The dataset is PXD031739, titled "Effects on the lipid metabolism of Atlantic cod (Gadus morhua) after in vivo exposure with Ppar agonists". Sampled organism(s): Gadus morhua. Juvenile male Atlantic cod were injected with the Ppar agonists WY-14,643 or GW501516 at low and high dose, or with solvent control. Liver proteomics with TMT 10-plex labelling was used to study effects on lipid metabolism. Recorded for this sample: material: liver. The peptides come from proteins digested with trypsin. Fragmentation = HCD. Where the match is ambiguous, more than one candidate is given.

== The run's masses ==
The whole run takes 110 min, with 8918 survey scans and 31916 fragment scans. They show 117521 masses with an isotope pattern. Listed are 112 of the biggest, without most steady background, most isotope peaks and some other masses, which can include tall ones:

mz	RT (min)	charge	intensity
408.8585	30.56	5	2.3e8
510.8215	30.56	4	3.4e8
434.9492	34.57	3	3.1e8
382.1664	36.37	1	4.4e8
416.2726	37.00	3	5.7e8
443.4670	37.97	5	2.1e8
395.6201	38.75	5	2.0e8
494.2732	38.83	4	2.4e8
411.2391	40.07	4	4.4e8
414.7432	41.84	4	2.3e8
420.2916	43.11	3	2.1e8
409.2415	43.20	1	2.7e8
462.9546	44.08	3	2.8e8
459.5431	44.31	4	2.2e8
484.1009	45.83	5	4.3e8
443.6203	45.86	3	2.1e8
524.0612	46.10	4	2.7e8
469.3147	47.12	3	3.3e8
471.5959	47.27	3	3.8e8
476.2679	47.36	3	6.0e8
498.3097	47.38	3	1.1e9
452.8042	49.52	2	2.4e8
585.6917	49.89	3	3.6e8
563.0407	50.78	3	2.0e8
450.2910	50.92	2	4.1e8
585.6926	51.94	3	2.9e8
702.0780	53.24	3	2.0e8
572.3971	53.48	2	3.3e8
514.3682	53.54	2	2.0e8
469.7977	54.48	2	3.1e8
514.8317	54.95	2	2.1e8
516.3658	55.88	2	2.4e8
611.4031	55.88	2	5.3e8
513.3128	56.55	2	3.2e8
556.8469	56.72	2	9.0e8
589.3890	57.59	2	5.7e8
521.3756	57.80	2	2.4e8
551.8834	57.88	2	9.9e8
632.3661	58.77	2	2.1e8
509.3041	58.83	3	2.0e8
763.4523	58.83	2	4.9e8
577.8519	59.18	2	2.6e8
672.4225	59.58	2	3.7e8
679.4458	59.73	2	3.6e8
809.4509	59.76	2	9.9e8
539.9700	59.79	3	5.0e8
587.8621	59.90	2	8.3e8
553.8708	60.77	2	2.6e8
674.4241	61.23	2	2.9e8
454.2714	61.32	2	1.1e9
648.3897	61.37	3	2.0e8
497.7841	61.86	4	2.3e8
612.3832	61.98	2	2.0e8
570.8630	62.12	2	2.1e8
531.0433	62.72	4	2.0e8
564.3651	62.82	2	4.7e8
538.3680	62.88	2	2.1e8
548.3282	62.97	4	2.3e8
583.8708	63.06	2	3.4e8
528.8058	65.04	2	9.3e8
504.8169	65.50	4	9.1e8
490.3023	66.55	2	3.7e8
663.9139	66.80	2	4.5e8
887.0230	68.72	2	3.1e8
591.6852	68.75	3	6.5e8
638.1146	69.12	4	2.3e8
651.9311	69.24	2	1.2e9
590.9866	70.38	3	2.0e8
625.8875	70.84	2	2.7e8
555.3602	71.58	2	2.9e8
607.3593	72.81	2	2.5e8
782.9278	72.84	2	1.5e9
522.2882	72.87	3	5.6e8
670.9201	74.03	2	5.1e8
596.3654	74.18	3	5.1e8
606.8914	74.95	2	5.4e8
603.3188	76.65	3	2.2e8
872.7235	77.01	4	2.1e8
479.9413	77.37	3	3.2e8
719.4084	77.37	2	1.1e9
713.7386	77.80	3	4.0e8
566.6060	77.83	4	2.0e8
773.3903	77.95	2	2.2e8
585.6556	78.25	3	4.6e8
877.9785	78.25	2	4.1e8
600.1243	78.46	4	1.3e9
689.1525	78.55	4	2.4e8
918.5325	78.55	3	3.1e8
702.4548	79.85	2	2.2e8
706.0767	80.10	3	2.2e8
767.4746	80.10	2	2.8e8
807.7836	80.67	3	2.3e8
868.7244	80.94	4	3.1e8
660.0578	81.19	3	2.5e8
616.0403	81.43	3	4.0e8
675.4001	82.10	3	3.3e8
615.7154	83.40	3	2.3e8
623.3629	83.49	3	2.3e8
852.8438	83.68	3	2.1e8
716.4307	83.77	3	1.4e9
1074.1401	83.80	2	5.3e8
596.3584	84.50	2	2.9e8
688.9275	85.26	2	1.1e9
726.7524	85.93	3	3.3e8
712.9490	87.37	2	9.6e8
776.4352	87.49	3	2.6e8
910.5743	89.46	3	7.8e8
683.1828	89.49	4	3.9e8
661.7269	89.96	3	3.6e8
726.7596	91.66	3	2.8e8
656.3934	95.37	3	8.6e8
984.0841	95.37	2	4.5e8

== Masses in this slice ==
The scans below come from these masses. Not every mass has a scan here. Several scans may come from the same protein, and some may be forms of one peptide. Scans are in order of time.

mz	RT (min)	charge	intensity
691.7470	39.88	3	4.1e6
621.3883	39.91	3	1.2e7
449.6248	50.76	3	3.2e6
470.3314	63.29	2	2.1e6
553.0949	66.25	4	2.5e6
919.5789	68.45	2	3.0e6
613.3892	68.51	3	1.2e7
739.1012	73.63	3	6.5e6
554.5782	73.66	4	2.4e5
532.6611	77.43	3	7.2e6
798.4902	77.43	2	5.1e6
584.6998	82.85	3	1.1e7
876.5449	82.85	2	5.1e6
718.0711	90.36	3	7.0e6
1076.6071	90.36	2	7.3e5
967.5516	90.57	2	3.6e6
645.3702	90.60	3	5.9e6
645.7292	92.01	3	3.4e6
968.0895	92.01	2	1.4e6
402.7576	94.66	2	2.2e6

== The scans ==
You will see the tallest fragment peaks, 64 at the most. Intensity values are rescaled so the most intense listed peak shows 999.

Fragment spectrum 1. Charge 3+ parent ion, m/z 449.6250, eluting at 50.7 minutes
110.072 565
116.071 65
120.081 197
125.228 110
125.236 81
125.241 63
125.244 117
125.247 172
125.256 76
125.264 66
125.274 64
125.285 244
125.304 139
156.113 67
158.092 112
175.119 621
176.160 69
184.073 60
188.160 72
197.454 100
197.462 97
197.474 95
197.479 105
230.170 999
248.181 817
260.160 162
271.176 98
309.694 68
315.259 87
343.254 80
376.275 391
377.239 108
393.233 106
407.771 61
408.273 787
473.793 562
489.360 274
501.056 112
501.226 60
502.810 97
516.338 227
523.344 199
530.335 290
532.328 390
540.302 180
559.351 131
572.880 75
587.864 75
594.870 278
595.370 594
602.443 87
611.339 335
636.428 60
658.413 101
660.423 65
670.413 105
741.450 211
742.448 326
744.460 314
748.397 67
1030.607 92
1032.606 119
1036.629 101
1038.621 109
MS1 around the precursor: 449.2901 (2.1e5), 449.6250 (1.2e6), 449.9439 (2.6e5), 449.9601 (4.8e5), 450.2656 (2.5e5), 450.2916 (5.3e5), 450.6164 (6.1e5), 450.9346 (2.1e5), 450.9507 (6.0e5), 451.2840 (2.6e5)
Explained peaks: y1-NH3 158.092 | y1 175.119 | whole tag 230.170 | y2-NH3 271.176 | a1 315.259 | b1 343.254 | b3²⁺ 408.273 | b4²⁺ 473.793 | y6²⁺ 502.810 | b5²⁺ 530.335 | y4 532.328
Likeliest peptide: (+229.16)-IK(+229.16)DMIIR
Assignment confidence: 0.98
Protein: Medium-chain acyl-CoA ligase ACSF2, mitochondrial (acsf2, A0A8C5A306)

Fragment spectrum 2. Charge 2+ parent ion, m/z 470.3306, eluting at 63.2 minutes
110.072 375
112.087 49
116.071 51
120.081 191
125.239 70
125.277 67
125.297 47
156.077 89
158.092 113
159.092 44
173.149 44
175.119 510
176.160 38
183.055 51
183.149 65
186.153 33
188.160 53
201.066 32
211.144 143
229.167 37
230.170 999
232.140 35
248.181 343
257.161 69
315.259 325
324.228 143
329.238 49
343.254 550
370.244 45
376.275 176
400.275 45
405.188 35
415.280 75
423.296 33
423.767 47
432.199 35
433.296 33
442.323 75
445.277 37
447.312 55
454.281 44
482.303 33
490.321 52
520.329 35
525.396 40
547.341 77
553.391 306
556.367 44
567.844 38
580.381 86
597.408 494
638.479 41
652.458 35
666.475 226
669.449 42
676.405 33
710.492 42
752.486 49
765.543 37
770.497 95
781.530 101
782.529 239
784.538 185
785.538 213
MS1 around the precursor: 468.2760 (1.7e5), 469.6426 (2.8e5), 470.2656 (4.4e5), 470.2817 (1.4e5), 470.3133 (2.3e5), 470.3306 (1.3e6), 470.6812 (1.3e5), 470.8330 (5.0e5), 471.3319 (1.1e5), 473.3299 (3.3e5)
Explained peaks: nothing assigned
Likeliest peptide: unassigned

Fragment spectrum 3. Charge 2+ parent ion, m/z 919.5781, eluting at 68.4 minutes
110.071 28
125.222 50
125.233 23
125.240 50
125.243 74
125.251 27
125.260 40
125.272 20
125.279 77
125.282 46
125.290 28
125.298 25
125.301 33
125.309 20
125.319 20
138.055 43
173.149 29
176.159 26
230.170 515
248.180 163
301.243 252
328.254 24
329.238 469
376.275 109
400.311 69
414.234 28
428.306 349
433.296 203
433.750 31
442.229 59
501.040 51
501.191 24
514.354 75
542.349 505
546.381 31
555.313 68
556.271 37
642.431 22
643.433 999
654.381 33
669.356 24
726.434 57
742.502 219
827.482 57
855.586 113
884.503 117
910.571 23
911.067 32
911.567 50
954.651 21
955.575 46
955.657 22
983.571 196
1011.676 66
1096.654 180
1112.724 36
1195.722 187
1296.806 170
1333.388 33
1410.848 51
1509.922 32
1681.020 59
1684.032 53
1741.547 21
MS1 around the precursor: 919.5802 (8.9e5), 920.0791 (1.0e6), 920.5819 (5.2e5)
Explained peaks: whole tag 230.170 | a1 301.243 | b1 329.238 | y1 376.275 | a2 400.311 | b2 428.306 | y2 433.296 | internal-PSTGV 442.229 | a3 514.354 | b3 542.349 | y3 546.381 | internal-PSTGVI 555.313 | y4 643.433 | b5 726.434 | y5 742.502 | b6 827.482 | y6 855.586 | b7 884.503 | prec-H2O²⁺ 910.571 | prec-NH3²⁺ 911.067 | prec-NH3²⁺ isotope 911.567 | y7 954.651 | a8 955.575 | y7 isotope 955.657 | b8 983.571 | y8 1011.676 | b9 1096.654 | y9 1112.724 | b10 1195.722 | y11 1296.806 | y12 1410.848 | y13 1509.922
Likeliest peptide: (+229.16)-VVNPSTGVIVPLGK(+229.16)
Assignment confidence: 0.99
Protein: Medium-chain acyl-CoA ligase ACSF2, mitochondrial (acsf2, A0A8C5A306)

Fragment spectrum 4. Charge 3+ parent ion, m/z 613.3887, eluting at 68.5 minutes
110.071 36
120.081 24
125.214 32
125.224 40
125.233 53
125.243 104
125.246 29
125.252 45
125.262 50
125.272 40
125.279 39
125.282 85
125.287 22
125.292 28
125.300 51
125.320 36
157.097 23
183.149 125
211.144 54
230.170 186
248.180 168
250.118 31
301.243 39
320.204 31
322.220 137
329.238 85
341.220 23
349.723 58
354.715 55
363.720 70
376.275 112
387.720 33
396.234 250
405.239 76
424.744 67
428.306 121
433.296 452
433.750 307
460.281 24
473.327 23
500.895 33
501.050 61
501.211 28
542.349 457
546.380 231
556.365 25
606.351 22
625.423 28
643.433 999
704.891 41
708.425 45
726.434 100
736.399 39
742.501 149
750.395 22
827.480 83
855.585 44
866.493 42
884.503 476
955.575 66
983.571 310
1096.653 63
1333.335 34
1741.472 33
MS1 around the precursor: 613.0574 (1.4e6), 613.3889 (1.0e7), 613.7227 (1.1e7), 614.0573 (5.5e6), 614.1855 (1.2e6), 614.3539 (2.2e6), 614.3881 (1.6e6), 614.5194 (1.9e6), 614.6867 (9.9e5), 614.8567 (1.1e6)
Same neutral mass as scan 3, at another charge and at about the same time. Recurring here: that scan's b8, b9, y1, y2, y3, y4, y5 and y6.
Explained peaks: internal-GV 157.097 | internal-PL-CO 183.149 | internal-PL 211.144 | whole tag 230.170 | a1 301.243 | y4²⁺ 322.220 | b1 329.238 | y1 376.275 | b2 428.306 | y2 433.296 | b3 542.349 | y3 546.380 | y4-H2O 625.423 | y4 643.433 | b5-H2O 708.425 | b5 726.434 | y5 742.501 | b6 827.480 | y6 855.585 | b7-H2O 866.493 | b7 884.503 | a8 955.575 | b8 983.571 | b9 1096.653
Likeliest peptide: (+229.16)-VVNPSTGVIVPLGK(+229.16)
Assignment confidence: 0.99
Protein: Medium-chain acyl-CoA ligase ACSF2, mitochondrial (acsf2, A0A8C5A306)

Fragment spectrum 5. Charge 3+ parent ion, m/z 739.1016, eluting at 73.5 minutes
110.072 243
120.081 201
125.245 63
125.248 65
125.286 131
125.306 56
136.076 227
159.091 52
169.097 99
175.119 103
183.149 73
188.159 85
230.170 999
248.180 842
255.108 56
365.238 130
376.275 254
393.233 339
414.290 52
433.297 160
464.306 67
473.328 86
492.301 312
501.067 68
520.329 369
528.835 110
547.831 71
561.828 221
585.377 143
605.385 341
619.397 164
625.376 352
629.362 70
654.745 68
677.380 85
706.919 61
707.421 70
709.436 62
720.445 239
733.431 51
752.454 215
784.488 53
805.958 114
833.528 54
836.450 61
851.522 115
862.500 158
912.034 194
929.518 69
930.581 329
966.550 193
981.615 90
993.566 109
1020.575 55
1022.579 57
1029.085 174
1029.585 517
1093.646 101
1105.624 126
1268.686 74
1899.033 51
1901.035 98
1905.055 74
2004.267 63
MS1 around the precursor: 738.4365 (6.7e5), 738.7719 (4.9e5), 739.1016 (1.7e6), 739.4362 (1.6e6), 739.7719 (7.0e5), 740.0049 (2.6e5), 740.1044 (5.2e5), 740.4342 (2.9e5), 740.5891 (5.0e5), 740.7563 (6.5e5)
Explained peaks: imm F 120.081 | imm Y 136.076 | whole tag 230.170 | a1 365.238 | y1 376.275 | b1 393.233 | y2 433.297 | a2 464.306 | b2 492.301 | y3 520.329 | b7²⁺ 561.828 | b3 605.385 | y4 619.397 | y9²⁺ 625.376 | y5 720.445 | prec-NH3³⁺ 733.431 | b4 752.454 | y12²⁺ 805.958 | y6 833.528 | b5 851.522 | y13²⁺ 862.500 | y14²⁺ 912.034 | y7 930.581 | b6 966.550 | y8 1093.646 | b7-NH3 1105.624 | b8-NH3 1268.686
Likeliest peptide: (+229.16)-YVIFVDRYPLTVSGK(+229.16)
Assignment confidence: 0.99
Protein: Medium-chain acyl-CoA ligase ACSF2, mitochondrial (acsf2, A0A8C5A306)

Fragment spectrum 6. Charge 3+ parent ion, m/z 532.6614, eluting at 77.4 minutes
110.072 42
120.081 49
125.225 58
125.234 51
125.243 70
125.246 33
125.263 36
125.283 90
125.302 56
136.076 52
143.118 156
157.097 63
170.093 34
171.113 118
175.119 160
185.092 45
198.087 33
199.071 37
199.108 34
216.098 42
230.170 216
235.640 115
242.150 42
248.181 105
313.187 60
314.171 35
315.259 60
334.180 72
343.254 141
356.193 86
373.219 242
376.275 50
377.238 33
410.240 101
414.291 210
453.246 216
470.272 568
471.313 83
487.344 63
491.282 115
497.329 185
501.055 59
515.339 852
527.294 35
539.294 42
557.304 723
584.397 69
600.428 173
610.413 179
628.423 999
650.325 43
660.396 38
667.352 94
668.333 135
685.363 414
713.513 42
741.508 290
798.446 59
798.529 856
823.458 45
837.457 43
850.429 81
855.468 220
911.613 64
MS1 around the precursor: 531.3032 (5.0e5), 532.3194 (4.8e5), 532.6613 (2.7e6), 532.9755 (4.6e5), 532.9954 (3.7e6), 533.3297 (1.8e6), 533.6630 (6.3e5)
Explained peaks: internal-LG-CO 143.118 | internal-SP-CO 157.097 | internal-LG 171.113 | y1 175.119 | internal-SP 185.092 | internal-QS-H2O 198.087 | internal-PT 199.108 | internal-QS 216.098 | whole tag 230.170 | y4²⁺ 235.640 | internal-LQ 242.150 | a1 315.259 | y6-H2O²⁺ 334.180 | b1 343.254 | y3-NH3 356.193 | y3 373.219 | b2 414.291 | y4-NH3 453.246 | y4 470.272 | a3 487.344 | b3-H2O 497.329 | b3 515.339 | y5-H2O 539.294 | y5 557.304 | a4 600.428 | b4-H2O 610.413 | b4 628.423 | y6-H2O 667.352 | y6-NH3 668.333 | y6 685.363 | a5 713.513 | b5 741.508 | y7 798.446 | b6 798.529 | y8-H2O 837.457 | y8 855.468 | b7 911.613
Likeliest peptide: (+229.16)-LATLLGLQSPPTR
Assignment confidence: 0.99
Protein: Eukaryotic translation initiation factor 3 subunit A (EIF3A, A0A8C5B1G4)

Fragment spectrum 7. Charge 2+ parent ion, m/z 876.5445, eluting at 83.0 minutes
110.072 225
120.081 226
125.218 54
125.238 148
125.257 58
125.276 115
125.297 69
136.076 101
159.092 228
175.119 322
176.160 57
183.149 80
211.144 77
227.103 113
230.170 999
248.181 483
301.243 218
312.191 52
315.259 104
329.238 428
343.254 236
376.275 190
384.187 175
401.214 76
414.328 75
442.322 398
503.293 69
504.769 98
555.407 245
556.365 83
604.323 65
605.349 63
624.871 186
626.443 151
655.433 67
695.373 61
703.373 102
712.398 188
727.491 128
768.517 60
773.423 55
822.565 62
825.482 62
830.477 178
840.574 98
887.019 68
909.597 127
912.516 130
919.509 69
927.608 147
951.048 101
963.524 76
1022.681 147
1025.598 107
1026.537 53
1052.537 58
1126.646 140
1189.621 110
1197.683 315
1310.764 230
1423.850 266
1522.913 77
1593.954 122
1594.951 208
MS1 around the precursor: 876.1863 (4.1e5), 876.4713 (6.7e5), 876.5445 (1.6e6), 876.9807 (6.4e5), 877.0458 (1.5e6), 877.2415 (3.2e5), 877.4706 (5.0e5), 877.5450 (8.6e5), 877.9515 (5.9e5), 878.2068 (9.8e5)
Explained peaks: y1 175.119 | internal-IP-CO 183.149 | internal-IP 211.144 | internal-PE 227.103 | whole tag 230.170 | a1 301.243 | internal-PIT 312.191 | b1 329.238 | y3-NH3 384.187 | y3 401.214 | a2 414.328 | b2 442.322 | b3 555.407 | b4 626.443 | y6-NH3 695.373 | y6 712.398 | b5 727.491 | b6-H2O 822.565 | y7 825.482 | b6 840.574 | b7-H2O 909.597 | y8 912.516 | b7 927.608 | b8-H2O 1022.681 | y9 1025.598 | y10 1126.646 | y11 1197.683 | y12 1310.764 | y13 1423.850
Likeliest peptide: (+229.16)-VLLATLSIPITPER
Assignment confidence: 0.99
Protein: Eukaryotic translation initiation factor 3 subunit A (EIF3A, A0A8C5B1G4)

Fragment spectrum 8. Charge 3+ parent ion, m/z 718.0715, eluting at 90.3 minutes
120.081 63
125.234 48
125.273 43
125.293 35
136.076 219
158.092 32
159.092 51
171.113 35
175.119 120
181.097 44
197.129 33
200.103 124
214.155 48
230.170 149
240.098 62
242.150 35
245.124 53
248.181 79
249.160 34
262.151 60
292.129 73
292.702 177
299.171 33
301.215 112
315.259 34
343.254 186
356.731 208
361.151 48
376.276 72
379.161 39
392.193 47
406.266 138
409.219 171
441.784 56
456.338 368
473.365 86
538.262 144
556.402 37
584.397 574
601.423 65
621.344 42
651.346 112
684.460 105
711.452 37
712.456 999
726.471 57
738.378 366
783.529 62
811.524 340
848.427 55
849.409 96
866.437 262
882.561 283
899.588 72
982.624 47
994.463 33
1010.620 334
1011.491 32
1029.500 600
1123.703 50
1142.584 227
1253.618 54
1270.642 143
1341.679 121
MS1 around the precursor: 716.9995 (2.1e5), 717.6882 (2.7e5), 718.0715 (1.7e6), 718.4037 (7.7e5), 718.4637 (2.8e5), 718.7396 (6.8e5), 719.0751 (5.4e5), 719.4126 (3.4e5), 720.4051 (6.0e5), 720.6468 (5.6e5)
Explained peaks: imm F 120.081 | imm Y 136.076 | y1-NH3 158.092 | internal-VA 171.113 | y1 175.119 | internal-AQ 200.103 | internal-LQ-CO 214.155 | whole tag 230.170 | internal-LQ 242.150 | y2-NH3 245.124 | y2 262.151 | internal-YQ 292.129 | internal-QVA 299.171 | a1 315.259 | b1 343.254 | internal-YQS-H2O 361.151 | internal-YQS 379.161 | y3-NH3 392.193 | y3 409.219 | b2 456.338 | y4 538.262 | a3 556.402 | b3 584.397 | y5 651.346 | a4 684.460 | b4 712.456 | y6 738.378 | a5 783.529 | b5 811.524 | y7-H2O 848.427 | y7-NH3 849.409 | y7 866.437 | b6 882.561 | a7 982.624 | b7 1010.620 | y8-H2O 1011.491 | y8 1029.500 | b8 1123.703 | y9 1142.584 | y10-NH3 1253.618 | y10 1270.642 | y11 1341.679
Likeliest peptide: (+229.16)-LLQQVAQIYQSIEFSR
Assignment confidence: 0.99
Protein: Eukaryotic translation initiation factor 3 subunit A (EIF3A, A0A8C5B1G4)

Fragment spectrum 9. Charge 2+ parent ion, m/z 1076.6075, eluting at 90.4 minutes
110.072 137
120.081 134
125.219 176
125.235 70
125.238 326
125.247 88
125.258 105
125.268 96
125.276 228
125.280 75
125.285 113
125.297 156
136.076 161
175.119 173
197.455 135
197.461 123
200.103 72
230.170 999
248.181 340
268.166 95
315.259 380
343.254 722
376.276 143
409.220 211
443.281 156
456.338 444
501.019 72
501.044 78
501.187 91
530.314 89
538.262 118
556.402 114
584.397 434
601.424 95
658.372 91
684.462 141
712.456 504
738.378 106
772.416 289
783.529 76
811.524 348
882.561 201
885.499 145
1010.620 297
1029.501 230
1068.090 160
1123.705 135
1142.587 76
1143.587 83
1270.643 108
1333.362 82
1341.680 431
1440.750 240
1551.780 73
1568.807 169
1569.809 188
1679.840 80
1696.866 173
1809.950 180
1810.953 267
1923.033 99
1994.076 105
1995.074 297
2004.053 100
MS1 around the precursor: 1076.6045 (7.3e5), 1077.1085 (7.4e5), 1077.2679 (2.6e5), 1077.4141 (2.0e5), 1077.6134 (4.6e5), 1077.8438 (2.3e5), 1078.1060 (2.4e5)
The same neutral mass as scan 8, in a different charge state and at about the same time. The peaks in common include scan 8's y1, y3, y4, y6, y8, y9, y10 and y11.
Explained peaks: imm F 120.081 | imm Y 136.076 | y1 175.119 | internal-AQ 200.103 | whole tag 230.170 | a1 315.259 | b1 343.254 | y3 409.220 | b2 456.338 | y4 538.262 | a3 556.402 | b3 584.397 | a4 684.462 | b4 712.456 | y6 738.378 | a5 783.529 | b5 811.524 | b6 882.561 | b7 1010.620 | y8 1029.501 | prec-NH3²⁺ 1068.090 | b8 1123.705 | y9 1142.587 | y9 isotope 1143.587 | y10 1270.643 | y11 1341.680 | y12 1440.750 | y13-NH3 1551.780 | y13 1568.807 | y13 isotope 1569.809 | y14-NH3 1679.840 | y14 1696.866 | y15 1809.950 | y15 isotope 1810.953
Likeliest peptide: (+229.16)-LLQQVAQIYQSIEFSR
Assignment confidence: 0.90
Protein: Eukaryotic translation initiation factor 3 subunit A (EIF3A, A0A8C5B1G4)

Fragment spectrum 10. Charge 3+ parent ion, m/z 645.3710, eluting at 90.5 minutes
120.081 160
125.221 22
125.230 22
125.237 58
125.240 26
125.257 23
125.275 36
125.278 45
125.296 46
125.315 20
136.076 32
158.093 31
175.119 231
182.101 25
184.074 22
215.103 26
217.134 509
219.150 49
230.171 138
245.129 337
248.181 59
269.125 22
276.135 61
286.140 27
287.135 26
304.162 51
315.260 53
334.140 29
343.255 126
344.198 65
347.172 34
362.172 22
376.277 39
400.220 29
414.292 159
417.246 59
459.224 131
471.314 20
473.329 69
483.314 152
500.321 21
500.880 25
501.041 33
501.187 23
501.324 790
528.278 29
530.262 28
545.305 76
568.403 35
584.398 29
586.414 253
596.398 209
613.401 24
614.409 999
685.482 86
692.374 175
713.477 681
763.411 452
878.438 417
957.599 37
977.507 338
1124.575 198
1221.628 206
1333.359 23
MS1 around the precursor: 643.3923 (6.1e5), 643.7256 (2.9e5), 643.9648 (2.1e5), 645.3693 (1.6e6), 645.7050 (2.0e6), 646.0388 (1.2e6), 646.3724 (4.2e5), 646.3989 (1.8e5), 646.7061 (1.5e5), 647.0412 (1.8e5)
Explained peaks: imm F 120.081 | y1-NH3 158.093 | y1 175.119 | internal-VD 215.103 | internal-PF-CO 217.134 | whole tag 230.171 | internal-PF 245.129 | internal-FQ 276.135 | internal-VDA 286.140 | y2-NH3 287.135 | y2 304.162 | a1 315.260 | internal-DAF 334.140 | b1 343.255 | internal-VPF 344.198 | internal-AFQ 347.172 | internal-FVD 362.172 | y3-NH3 400.220 | b2 414.292 | y3 417.246 | internal-PFVD 459.224 | a3 473.329 | b3-H2O 483.314 | b3 501.324 | y4-NH3 528.278 | internal-PFVDA 530.262 | y4 545.305 | a4 586.414 | b4-H2O 596.398 | b4 614.409 | a5 685.482 | y5 692.374 | b5 713.477 | y6 763.411 | y7 878.438 | b7 957.599 | y8 977.507 | y9 1124.575 | y10 1221.628
Likeliest peptide: (+229.16)-LASLVPFVDAFQLER
Assignment confidence: 0.99
Protein: Eukaryotic translation initiation factor 3 subunit A (EIF3A, A0A8C5B1G4)

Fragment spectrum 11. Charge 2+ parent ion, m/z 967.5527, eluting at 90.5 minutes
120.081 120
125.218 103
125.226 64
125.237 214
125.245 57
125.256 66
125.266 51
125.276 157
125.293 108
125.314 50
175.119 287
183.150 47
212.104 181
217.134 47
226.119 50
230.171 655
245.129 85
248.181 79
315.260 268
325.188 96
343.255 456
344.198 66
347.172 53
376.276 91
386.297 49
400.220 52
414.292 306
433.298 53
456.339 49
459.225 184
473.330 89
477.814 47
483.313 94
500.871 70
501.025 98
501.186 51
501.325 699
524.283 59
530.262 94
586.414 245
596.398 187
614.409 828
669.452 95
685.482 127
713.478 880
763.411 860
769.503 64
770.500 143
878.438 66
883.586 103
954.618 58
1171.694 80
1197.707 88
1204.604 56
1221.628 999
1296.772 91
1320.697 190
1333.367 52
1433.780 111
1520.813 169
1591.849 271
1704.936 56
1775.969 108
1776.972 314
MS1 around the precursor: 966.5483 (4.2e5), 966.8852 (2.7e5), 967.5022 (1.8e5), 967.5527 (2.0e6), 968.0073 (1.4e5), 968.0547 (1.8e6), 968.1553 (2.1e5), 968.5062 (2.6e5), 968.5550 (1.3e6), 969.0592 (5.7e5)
The same neutral mass as scan 10, in a different charge state and at about the same time. The peaks in common include scan 10's b2, b3, b4, b5, y1, y6, y7 and y10.
Explained peaks: imm F 120.081 | y1 175.119 | internal-PF-CO 217.134 | whole tag 230.171 | internal-PF 245.129 | a1 315.260 | b1 343.255 | internal-VPF 344.198 | internal-AFQ 347.172 | a2 386.297 | y3-NH3 400.220 | b2 414.292 | internal-PFVD 459.225 | a3 473.330 | b3-H2O 483.313 | b3 501.325 | internal-PFVDA 530.262 | a4 586.414 | b4-H2O 596.398 | b4 614.409 | a5 685.482 | b5 713.478 | y6 763.411 | y7 878.438 | b9 1171.694 | y10-NH3 1204.604 | y10 1221.628 | y11 1320.697 | y12 1433.780 | y13 1520.813 | y14 1591.849
Likeliest peptide: (+229.16)-LASLVPFVDAFQLER
Assignment confidence: 0.99
Protein: Eukaryotic translation initiation factor 3 subunit A (EIF3A, A0A8C5B1G4)

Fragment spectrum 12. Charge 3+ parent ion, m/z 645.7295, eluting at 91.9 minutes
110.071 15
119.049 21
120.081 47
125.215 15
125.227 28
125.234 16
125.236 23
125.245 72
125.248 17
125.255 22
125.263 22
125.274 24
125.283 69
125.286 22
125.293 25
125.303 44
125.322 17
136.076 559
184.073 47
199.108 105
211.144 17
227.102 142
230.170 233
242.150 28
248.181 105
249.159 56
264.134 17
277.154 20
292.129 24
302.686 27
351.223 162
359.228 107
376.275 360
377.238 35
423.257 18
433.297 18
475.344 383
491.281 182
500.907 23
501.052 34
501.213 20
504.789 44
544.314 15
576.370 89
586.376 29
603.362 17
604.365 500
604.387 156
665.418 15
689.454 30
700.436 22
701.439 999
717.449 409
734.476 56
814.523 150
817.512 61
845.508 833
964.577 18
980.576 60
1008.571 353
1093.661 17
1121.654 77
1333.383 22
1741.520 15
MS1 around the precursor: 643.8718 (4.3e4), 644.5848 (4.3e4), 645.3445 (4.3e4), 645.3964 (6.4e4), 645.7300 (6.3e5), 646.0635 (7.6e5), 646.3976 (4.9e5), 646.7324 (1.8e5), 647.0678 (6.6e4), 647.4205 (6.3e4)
Explained peaks: imm F 120.081 | imm Y 136.076 | internal-PE-CO 199.108 | internal-LP 211.144 | internal-PE 227.102 | whole tag 230.170 | internal-LQ 242.150 | internal-YI-CO 249.159 | internal-QY-CO 264.134 | internal-YI 277.154 | internal-QY 292.129 | y4²⁺ 351.223 | y1 376.275 | b1 377.238 | y2 475.344 | b2 491.281 | a3 576.370 | y3-H2O 586.376 | b3 604.365 | y3 604.387 | a4 689.454 | y4 701.439 | b4 717.449 | y5 814.523 | a5 817.512 | b5 845.508 | a6 980.576 | b6 1008.571 | a7 1093.661 | b7 1121.654
Likeliest peptide: (+229.16)-FNLLQYILPEVK(+229.16)
Assignment confidence: 0.99
Protein: Eukaryotic translation initiation factor 3 subunit A (EIF3A, A0A8C5B1G4)

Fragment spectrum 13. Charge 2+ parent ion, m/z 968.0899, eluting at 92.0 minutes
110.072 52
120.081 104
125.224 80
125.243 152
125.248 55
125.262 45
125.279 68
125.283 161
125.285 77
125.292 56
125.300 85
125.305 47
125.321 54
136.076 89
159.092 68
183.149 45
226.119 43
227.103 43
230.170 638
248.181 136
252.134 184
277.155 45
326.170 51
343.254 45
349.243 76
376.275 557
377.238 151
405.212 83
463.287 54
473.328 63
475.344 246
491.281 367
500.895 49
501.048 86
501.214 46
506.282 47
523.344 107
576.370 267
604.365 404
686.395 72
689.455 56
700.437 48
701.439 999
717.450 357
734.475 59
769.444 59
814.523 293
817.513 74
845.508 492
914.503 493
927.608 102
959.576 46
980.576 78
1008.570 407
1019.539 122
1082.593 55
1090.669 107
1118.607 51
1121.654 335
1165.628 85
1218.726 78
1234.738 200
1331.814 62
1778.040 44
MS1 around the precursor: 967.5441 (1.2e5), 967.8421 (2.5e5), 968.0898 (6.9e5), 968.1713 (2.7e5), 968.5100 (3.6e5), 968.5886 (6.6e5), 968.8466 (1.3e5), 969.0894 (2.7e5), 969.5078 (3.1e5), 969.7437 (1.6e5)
The same neutral mass as scan 12, in a different charge state and at about the same time. The peaks in common include scan 12's b4, b5, b6, b7, y1, y2, y4 and y5.
Explained peaks: imm F 120.081 | imm Y 136.076 | internal-PE 227.103 | whole tag 230.170 | internal-YI 277.155 | internal-PEV 326.170 | a1 349.243 | y1 376.275 | b1 377.238 | internal-LQY 405.212 | a2 463.287 | y2 475.344 | b2 491.281 | a3 576.370 | b3 604.365 | a4 689.455 | y4 701.439 | b4 717.450 | y5 814.523 | a5 817.513 | b5 845.508 | y6 927.608 | prec-NH3²⁺ 959.576 | a6 980.576 | b6 1008.570 | y7 1090.669 | b7 1121.654 | y8 1218.726 | b8 1234.738
Likeliest peptide: (+229.16)-FNLLQYILPEVK(+229.16)
Assignment confidence: 0.99
Protein: Eukaryotic translation initiation factor 3 subunit A (EIF3A, A0A8C5B1G4)

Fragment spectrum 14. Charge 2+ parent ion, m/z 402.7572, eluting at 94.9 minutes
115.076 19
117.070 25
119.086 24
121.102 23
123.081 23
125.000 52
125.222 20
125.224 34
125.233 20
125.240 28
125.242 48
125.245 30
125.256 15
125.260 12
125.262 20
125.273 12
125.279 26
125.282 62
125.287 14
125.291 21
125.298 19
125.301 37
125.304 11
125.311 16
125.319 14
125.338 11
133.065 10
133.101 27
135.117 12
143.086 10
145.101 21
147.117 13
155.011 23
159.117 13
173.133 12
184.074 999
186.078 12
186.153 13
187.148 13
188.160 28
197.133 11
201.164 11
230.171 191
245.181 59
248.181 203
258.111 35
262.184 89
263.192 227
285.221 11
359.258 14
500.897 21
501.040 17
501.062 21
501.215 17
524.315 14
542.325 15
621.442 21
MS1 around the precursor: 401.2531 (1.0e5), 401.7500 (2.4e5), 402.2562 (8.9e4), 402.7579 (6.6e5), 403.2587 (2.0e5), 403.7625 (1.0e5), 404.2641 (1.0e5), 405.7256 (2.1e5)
Explained peaks: nothing assigned
Likeliest peptide: not identified

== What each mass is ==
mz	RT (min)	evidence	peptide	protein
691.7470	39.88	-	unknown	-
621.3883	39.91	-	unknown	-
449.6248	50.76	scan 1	(+229.16)-IK(+229.16)DMIIR	acsf2
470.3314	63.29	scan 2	unknown	-
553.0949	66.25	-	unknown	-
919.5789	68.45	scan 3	(+229.16)-VVNPSTGVIVPLGK(+229.16)	acsf2
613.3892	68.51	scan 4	(+229.16)-VVNPSTGVIVPLGK(+229.16)	acsf2
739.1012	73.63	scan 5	(+229.16)-YVIFVDRYPLTVSGK(+229.16)	acsf2
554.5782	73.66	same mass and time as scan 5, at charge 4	(+229.16)-YVIFVDRYPLTVSGK(+229.16)	acsf2
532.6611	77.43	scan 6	(+229.16)-LATLLGLQSPPTR	EIF3A
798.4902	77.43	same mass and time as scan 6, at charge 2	(+229.16)-LATLLGLQSPPTR	EIF3A
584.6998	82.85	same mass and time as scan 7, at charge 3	(+229.16)-VLLATLSIPITPER	EIF3A
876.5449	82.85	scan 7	(+229.16)-VLLATLSIPITPER	EIF3A
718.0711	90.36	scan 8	(+229.16)-LLQQVAQIYQSIEFSR	EIF3A
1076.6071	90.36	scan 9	(+229.16)-LLQQVAQIYQSIEFSR	EIF3A
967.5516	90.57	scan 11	(+229.16)-LASLVPFVDAFQLER	EIF3A
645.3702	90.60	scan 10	(+229.16)-LASLVPFVDAFQLER	EIF3A
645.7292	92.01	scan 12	(+229.16)-FNLLQYILPEVK(+229.16)	EIF3A
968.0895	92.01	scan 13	(+229.16)-FNLLQYILPEVK(+229.16)	EIF3A
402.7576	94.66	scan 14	unknown	-

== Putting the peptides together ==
- Scans 1, 3, 4 and 5: 3 peptides of Medium-chain acyl-CoA ligase ACSF2, mitochondrial (acsf2, A0A8C5A306). These scans cover residues 433-446, 498-504 and 574-588 of its 604 residues.
- Scans 6, 7, 8, 9, 10, 11, 12 and 13: 5 peptides of Eukaryotic translation initiation factor 3 subunit A (EIF3A, A0A8C5B1G4). These scans cover residues 322-335, 355-367, 377-388 and 439-469 of its 1214 residues.